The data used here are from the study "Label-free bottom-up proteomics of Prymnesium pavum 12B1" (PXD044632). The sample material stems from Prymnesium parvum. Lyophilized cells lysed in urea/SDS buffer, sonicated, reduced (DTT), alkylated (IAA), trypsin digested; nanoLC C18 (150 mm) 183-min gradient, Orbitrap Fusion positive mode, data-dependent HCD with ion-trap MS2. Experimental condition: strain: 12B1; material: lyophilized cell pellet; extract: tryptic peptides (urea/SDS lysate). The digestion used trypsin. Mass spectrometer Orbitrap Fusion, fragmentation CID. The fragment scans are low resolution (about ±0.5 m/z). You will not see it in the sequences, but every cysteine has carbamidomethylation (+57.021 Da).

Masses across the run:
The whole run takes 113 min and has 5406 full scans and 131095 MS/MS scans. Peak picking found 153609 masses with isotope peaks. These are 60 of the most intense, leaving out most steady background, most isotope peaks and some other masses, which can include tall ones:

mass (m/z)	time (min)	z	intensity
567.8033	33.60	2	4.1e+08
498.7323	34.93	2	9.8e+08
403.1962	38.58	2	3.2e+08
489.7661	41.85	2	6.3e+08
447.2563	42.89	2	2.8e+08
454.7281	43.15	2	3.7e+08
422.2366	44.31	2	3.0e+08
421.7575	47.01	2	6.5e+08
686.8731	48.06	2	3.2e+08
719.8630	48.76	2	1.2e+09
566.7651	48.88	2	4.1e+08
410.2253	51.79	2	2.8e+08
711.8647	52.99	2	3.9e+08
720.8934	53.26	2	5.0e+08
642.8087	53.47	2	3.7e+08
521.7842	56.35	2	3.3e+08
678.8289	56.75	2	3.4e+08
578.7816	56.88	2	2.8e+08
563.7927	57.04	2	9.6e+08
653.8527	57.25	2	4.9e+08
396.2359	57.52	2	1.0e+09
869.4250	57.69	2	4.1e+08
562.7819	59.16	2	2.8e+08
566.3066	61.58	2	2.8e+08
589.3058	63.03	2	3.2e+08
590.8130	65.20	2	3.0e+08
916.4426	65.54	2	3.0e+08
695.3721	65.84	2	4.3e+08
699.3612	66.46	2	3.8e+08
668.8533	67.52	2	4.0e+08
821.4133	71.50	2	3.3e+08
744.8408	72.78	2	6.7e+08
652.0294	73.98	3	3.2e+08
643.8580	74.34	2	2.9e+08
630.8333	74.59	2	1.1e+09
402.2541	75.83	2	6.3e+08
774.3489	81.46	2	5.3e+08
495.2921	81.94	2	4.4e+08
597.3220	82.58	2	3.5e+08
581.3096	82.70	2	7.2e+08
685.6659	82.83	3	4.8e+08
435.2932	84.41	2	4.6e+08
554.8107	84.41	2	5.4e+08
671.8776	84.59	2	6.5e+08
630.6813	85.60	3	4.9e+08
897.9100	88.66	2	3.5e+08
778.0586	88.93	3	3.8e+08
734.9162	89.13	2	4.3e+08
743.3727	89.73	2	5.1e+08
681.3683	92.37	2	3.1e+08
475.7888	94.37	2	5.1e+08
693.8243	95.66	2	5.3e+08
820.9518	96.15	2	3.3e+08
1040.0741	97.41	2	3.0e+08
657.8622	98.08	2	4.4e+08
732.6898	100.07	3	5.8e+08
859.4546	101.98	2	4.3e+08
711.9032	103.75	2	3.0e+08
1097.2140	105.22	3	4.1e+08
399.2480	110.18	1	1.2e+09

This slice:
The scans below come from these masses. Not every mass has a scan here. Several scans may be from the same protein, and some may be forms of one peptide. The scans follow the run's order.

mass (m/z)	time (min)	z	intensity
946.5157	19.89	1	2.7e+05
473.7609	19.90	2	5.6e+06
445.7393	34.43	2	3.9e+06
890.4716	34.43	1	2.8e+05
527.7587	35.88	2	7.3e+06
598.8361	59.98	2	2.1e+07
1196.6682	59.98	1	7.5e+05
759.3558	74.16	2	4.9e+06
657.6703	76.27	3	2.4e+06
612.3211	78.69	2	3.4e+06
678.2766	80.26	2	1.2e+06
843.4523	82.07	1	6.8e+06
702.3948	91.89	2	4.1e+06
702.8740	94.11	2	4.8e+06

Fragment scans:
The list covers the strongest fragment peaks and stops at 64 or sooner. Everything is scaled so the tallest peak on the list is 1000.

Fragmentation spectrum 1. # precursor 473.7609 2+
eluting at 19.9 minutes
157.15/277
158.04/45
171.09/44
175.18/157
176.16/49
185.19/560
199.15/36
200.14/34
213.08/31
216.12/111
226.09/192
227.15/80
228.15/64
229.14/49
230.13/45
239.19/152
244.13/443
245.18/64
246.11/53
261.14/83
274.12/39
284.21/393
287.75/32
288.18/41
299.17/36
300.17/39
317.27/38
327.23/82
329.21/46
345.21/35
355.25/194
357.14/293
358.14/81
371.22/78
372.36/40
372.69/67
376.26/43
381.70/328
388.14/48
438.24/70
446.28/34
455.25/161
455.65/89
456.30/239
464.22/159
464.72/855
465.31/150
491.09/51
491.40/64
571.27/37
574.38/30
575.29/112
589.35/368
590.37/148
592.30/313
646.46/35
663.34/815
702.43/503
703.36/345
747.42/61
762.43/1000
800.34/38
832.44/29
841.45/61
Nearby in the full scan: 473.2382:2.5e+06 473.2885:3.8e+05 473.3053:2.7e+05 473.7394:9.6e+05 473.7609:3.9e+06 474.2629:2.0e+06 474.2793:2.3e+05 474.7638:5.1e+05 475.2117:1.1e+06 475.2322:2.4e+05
Peptide: ALVATDTQK [0.99]
From: Uricase (AB1Y20_015332, A0AB34K0E8)
Interpreted peaks: 157.15 a2, 185.19 b2, 284.21 b3, 327.23 a4, 355.25 b4, 376.26 y3, 381.70 y7^2, 456.30 b5, 464.72 p-H2O^2, 491.40 y4, 571.27 b6, 574.38 y5-H2O, 575.29 y5-NH3, 592.30 y5, 663.34 y6, 762.43 y7, 800.34 b8

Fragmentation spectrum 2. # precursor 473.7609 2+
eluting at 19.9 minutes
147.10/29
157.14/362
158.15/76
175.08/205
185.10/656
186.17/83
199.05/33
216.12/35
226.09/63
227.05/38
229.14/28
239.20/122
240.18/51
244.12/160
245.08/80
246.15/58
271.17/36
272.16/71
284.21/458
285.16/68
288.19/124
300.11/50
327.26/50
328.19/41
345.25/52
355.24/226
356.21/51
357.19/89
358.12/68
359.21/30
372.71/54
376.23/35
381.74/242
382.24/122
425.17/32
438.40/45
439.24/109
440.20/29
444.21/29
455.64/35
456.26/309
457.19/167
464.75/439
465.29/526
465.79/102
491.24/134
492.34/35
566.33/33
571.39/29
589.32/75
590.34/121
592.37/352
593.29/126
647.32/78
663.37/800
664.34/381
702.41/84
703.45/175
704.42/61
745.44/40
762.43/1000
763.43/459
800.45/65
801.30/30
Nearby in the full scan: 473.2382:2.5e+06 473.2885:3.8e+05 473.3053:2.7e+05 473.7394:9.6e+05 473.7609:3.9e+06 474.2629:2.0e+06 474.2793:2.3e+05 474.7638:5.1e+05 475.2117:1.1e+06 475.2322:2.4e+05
The same precursor as scan 1 and at about the same time. Shared peaks include that scan's b6, b8, y3, y4, y5, y6, y7 and y7^2.
Peptide: ALVATDTQK [0.99]
From: Uricase (AB1Y20_015332, A0AB34K0E8)
Interpreted peaks: 147.10 y1, 157.14 a2, 185.10 b2, 284.21 b3, 327.26 a4, 355.24 b4, 356.21 b4 13C, 376.23 y3, 381.74 y7^2, 456.26 b5, 464.75 p-H2O^2, 491.24 y4, 492.34 y4 13C, 571.39 b6, 592.37 y5, 593.29 y5 13C, 663.37 y6, 664.34 y6 13C, 745.44 y7-NH3, 762.43 y7, 763.43 y7 13C, 800.45 b8, 801.30 b8 13C

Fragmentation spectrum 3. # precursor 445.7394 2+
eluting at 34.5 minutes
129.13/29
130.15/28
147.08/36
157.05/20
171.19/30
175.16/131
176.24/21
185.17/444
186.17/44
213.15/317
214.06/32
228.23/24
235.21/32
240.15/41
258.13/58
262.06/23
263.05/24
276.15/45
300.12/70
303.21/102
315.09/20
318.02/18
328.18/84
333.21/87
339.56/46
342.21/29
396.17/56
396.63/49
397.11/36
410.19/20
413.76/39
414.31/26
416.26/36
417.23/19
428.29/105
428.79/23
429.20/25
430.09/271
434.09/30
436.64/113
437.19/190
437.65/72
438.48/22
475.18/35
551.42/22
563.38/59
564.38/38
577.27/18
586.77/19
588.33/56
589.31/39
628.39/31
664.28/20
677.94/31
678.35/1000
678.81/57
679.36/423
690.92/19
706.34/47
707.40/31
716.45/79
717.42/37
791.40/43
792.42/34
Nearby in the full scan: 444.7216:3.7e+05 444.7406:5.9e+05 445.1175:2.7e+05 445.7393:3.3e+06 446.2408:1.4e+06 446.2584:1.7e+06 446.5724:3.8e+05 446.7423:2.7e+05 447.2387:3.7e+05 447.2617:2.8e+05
Peptide: VLDM(+15.99)IQR [0.98]
From: RNA helicase (AB1Y20_002675, A0AB34JBV0)
Interpreted peaks: 175.16 y1, 185.17 a2, 213.15 b2, 300.12 a3, 303.21 y2, 328.18 b3, 416.26 y3, 436.64 p-H2O^2, 475.18 b4, 563.38 y4, 588.33 b5, 678.35 y5, 716.45 b6, 717.42 b6 13C, 791.40 y6

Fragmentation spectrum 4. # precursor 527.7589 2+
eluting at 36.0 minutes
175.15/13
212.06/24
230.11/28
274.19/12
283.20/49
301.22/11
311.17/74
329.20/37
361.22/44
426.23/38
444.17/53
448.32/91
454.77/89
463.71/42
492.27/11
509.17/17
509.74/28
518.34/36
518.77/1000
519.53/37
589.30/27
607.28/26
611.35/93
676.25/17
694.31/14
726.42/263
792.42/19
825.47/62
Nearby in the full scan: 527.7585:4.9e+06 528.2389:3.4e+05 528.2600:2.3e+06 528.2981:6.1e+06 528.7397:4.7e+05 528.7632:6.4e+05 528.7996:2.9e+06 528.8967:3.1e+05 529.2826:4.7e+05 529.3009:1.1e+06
Peptide: AGTVDYSSVR [0.99]
From: Uricase (AB1Y20_015332, A0AB34K0E8)
Interpreted peaks: 175.15 y1, 212.06 b3-H2O, 230.11 b3, 274.19 y2, 311.17 b4-H2O, 329.20 b4, 361.22 y3, 426.23 b5-H2O, 444.17 b5, 448.32 y4, 454.77 y8-H2O^2, 463.71 y8^2, 518.77 p-H2O^2, 589.30 b6-H2O, 607.28 b6, 611.35 y5, 694.31 b7, 726.42 y6, 825.47 y7

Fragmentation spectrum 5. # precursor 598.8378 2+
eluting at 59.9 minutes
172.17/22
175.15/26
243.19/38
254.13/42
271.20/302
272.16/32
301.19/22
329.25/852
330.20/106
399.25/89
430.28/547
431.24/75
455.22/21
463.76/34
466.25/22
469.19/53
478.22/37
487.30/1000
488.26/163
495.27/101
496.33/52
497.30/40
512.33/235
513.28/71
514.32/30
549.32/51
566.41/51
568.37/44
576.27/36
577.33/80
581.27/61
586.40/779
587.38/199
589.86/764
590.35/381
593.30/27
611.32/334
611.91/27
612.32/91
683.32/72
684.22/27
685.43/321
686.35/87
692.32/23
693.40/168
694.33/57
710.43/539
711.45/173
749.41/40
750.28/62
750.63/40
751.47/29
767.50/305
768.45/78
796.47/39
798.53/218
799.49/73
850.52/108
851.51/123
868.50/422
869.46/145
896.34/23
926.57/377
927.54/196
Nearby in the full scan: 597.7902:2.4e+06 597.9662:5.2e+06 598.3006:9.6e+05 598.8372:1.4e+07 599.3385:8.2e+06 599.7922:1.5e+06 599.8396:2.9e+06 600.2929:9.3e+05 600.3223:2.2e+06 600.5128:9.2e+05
Peptide: NGVQLVVGTPGR [0.99]
From: RNA helicase (AB1Y20_002675, A0AB34JBV0)
Interpreted peaks: 172.17 b2, 175.15 y1, 243.19 a3, 254.13 b3-NH3, 271.20 b3, 329.25 y3, 399.25 b4, 430.28 y4, 431.24 y4 13C, 487.30 y5, 488.26 y5 13C, 495.27 b5-NH3, 512.33 b5, 513.28 b5 13C, 568.37 y6-H2O, 586.40 y6, 587.38 y6 13C, 589.86 p-H2O^2, 593.30 b6-H2O, 611.32 b6, 685.43 y7, 686.35 y7 13C, 693.40 b7-NH3, 694.33 b7-NH3 13C, 710.43 b7, 711.45 b7 13C, 749.41 b8-H2O, 767.50 b8, 768.45 b8 13C, 798.53 y8, 799.49 y8 13C, 850.52 b9-H2O, 851.51 b9-NH3, 868.50 b9, 869.46 b9 13C, 926.57 y9, 927.54 y9 13C

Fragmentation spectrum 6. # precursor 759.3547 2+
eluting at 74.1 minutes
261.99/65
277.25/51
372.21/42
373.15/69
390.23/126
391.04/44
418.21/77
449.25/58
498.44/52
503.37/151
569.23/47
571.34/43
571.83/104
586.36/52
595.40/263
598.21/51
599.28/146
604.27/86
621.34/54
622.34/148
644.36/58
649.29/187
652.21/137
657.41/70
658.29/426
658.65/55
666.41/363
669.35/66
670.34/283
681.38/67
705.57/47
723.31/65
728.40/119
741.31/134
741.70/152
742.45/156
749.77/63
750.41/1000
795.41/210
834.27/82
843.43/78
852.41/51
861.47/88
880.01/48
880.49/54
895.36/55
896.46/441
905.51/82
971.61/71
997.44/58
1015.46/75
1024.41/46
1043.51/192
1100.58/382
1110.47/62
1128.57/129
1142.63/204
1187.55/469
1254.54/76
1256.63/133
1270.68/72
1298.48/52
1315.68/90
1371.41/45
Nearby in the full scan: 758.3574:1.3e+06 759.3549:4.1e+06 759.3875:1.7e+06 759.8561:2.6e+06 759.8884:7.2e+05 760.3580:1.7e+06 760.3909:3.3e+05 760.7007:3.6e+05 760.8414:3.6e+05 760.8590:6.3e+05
Peptide: TTQSGFTEYLQDK [0.99]
From: Uricase (AB1Y20_015332, A0AB34K0E8)
Interpreted peaks: 372.21 y3-H2O, 373.15 y3-NH3, 390.23 y3, 391.04 y3 13C, 418.21 b4, 503.37 y4, 604.27 b6-H2O, 622.34 b6, 649.29 y5-NH3 or y11-H2O^2, 658.29 y11^2, 666.41 y5, 723.31 b7, 750.41 p-H2O^2, 795.41 y6, 852.41 b8, 896.46 y7, 997.44 b9-H2O, 1015.46 b9, 1043.51 y8, 1100.58 y9, 1110.47 b10-H2O, 1128.57 b10, 1187.55 y10, 1256.63 b11, 1315.68 y11

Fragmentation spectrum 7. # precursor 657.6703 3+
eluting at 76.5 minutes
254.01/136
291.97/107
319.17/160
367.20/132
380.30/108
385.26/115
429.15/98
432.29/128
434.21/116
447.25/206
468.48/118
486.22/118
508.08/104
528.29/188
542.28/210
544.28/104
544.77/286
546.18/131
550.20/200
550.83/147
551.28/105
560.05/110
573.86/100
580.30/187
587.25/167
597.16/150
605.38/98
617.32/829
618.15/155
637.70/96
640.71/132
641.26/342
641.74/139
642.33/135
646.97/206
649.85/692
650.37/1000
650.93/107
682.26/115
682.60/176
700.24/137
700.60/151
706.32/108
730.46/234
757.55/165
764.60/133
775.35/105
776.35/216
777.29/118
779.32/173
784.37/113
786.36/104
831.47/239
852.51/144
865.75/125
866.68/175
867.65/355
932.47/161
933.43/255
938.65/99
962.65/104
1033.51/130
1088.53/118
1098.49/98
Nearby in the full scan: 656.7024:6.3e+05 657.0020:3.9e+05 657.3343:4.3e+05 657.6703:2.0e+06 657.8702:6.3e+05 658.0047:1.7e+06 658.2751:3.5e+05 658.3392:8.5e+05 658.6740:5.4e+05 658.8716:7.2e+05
Peptide: no confident match

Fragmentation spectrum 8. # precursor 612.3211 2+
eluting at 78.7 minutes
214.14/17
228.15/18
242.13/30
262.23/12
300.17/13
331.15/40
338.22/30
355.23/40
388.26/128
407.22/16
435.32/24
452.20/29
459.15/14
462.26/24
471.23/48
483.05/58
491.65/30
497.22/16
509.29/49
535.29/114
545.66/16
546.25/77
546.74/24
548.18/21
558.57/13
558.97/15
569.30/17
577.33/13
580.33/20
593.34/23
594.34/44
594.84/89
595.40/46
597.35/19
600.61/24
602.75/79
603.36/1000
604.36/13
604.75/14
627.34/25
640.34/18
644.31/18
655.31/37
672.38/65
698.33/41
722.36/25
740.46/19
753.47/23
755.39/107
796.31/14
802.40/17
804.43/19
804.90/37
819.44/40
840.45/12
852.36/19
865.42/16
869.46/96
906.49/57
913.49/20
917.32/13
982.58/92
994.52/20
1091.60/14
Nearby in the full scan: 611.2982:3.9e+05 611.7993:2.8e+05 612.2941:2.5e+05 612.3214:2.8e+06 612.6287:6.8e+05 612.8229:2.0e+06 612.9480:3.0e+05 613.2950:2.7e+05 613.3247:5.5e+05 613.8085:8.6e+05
Peptide: QLLNGYFGPSK [0.99]
From: Uricase (AB1Y20_015332, A0AB34K0E8)
Interpreted peaks: 242.13 b2, 331.15 y3, 338.22 b3-NH3, 355.23 b3, 388.26 y4, 435.32 y8^2, 452.20 b4-NH3, 509.29 b5-NH3, 535.29 y5, 603.36 p-H2O^2, 672.38 b6-NH3, 698.33 y6, 755.39 y7, 819.44 b7-NH3, 869.46 y8, 982.58 y9

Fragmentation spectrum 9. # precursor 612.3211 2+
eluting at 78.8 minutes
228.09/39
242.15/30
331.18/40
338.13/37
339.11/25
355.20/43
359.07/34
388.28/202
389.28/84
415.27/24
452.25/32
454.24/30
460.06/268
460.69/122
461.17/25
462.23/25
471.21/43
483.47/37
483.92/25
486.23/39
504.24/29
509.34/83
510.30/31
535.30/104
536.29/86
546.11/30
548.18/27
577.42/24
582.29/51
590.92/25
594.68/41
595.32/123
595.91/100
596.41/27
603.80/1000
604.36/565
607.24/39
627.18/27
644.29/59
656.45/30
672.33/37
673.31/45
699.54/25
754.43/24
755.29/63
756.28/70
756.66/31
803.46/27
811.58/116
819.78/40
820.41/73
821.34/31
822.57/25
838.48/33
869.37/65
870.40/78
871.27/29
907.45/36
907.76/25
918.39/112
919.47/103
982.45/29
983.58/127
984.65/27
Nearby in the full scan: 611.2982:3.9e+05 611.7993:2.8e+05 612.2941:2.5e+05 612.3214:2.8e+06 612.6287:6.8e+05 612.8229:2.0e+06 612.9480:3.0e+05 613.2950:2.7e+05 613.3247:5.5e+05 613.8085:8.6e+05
The same precursor as scan 8 and at about the same time. The peaks in common include that scan's b2, b3, y3, y4, y5, y7, y8 and y9.
Peptide: QLLNGYFGPSK [0.99]
From: Uricase (AB1Y20_015332, A0AB34K0E8)
Interpreted peaks: 242.15 b2, 331.18 y3, 338.13 b3-NH3, 355.20 b3, 388.28 y4, 452.25 b4-NH3, 509.34 b5-NH3, 510.30 b5-NH3 13C, 535.30 y5, 672.33 b6-NH3, 755.29 y7, 869.37 y8, 982.45 y9

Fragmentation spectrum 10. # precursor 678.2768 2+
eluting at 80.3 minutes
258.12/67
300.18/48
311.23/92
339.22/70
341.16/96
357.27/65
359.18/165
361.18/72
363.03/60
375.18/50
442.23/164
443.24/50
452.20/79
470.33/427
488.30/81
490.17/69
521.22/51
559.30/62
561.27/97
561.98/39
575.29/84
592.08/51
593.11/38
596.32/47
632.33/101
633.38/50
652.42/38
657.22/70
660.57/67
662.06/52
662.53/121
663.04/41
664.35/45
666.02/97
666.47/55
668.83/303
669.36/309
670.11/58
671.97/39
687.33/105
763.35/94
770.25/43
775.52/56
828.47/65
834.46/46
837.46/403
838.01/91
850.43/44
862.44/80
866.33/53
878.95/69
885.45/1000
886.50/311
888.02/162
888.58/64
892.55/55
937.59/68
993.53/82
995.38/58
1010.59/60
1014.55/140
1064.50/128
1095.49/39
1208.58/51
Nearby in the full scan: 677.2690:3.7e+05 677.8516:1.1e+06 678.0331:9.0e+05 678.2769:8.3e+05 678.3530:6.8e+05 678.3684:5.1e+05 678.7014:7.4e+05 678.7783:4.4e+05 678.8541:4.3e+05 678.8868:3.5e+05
Peptide: CMATEMAAEWR [0.99]
From: Uricase (AB1Y20_015332, A0AB34K0E8)
Interpreted peaks: 361.18 y2, 363.03 b3, 488.30 y8-H2O^2, 490.17 y3, 561.27 y4, 575.29 b5-H2O, 632.33 y5, 633.38 y5 13C, 669.36 p-H2O^2, 763.35 y6, 866.33 b8, 892.55 y7, 993.53 y8, 995.38 b9, 1064.50 y9

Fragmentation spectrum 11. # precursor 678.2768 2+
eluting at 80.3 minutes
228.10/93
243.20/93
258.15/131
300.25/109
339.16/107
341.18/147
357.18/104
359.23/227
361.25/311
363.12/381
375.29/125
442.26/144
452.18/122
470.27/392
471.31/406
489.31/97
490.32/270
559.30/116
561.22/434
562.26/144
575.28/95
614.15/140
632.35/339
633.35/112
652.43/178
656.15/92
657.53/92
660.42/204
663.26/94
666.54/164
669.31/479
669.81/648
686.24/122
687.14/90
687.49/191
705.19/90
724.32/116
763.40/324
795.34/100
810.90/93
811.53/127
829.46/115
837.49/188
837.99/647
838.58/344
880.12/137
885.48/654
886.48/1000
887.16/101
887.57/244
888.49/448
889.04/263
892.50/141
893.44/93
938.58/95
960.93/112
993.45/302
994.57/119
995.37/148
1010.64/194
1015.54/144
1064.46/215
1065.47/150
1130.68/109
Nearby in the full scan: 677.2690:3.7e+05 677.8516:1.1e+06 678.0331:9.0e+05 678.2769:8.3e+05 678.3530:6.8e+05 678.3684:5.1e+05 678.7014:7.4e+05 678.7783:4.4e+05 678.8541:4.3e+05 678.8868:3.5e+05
The same precursor as scan 10 and at about the same time. Recurring here: scan 10's y2, y3, y4, y5, y6, y7, y8 and y9.
Peptide: CMATEMAAEWR [0.99]
From: Uricase (AB1Y20_015332, A0AB34K0E8)
Interpreted peaks: 361.25 y2, 363.12 b3, 490.32 y3, 561.22 y4, 562.26 y4 13C, 575.28 b5-H2O, 632.35 y5, 633.35 y5 13C, 669.31 p-H2O^2, 724.32 b6, 763.40 y6, 795.34 b7, 892.50 y7, 893.44 y7 13C, 993.45 y8, 994.57 y8 13C, 995.37 b9, 1064.46 y9, 1065.47 y9 13C

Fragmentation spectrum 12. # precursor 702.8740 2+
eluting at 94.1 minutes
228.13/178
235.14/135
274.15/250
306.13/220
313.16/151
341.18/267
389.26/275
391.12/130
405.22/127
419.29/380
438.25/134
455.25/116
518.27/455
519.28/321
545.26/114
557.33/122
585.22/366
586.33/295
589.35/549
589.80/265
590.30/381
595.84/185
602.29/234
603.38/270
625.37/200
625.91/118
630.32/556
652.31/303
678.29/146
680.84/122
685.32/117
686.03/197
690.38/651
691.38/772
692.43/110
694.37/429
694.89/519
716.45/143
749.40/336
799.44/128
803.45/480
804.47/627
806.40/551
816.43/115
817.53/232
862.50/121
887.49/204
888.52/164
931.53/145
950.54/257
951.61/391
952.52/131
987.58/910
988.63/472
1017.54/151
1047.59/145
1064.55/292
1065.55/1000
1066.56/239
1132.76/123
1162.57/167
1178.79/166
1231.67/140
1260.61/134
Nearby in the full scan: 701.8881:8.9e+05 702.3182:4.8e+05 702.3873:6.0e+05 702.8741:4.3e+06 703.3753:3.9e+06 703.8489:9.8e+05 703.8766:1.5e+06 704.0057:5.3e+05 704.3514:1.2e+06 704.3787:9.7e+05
Peptide: GVAINFLTAEDVR [0.99]
From: RNA helicase (AB1Y20_002675, A0AB34JBV0)
Interpreted peaks: 228.13 b3, 274.15 y2, 313.16 a4, 341.18 b4, 389.26 y3, 438.25 b5-NH3, 455.25 b5, 518.27 y4, 589.35 y5, 602.29 b6, 690.38 y6, 694.37 p-H2O^2, 799.44 b8-NH3, 803.45 y7, 816.43 b8, 887.49 b9, 950.54 y8, 1064.55 y9, 1231.67 y11-NH3

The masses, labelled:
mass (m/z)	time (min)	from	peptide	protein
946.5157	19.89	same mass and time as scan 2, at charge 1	ALVATDTQK	Uricase (A0AB34K0E8)
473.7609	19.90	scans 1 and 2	ALVATDTQK	Uricase (A0AB34K0E8)
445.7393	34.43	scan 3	VLDM(+15.99)IQR	RNA helicase (A0AB34JBV0)
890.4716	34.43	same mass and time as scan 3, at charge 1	VLDM(+15.99)IQR	RNA helicase (A0AB34JBV0)
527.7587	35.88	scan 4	AGTVDYSSVR	Uricase (A0AB34K0E8)
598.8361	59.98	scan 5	NGVQLVVGTPGR	RNA helicase (A0AB34JBV0)
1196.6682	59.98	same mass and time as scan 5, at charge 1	NGVQLVVGTPGR	RNA helicase (A0AB34JBV0)
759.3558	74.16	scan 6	TTQSGFTEYLQDK	Uricase (A0AB34K0E8)
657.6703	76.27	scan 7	unlabelled	-
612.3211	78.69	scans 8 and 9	QLLNGYFGPSK	Uricase (A0AB34K0E8)
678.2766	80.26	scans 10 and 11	CMATEMAAEWR	Uricase (A0AB34K0E8)
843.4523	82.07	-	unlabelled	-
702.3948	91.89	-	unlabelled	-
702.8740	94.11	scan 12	GVAINFLTAEDVR	RNA helicase (A0AB34JBV0)

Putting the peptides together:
- Scans 1, 2, 4, 6, 8, 9, 10 and 11: 5 peptides of Uricase (AB1Y20_015332, A0AB34K0E8). These scans cover residues 90-98, 193-205, 216-226, 232-241 and 247-257 of its 329 residues.
- Scans 3, 5 and 12: 3 peptides of RNA helicase (AB1Y20_002675, A0AB34JBV0). These scans cover residues 147-165 and 367-379 of its 403 residues.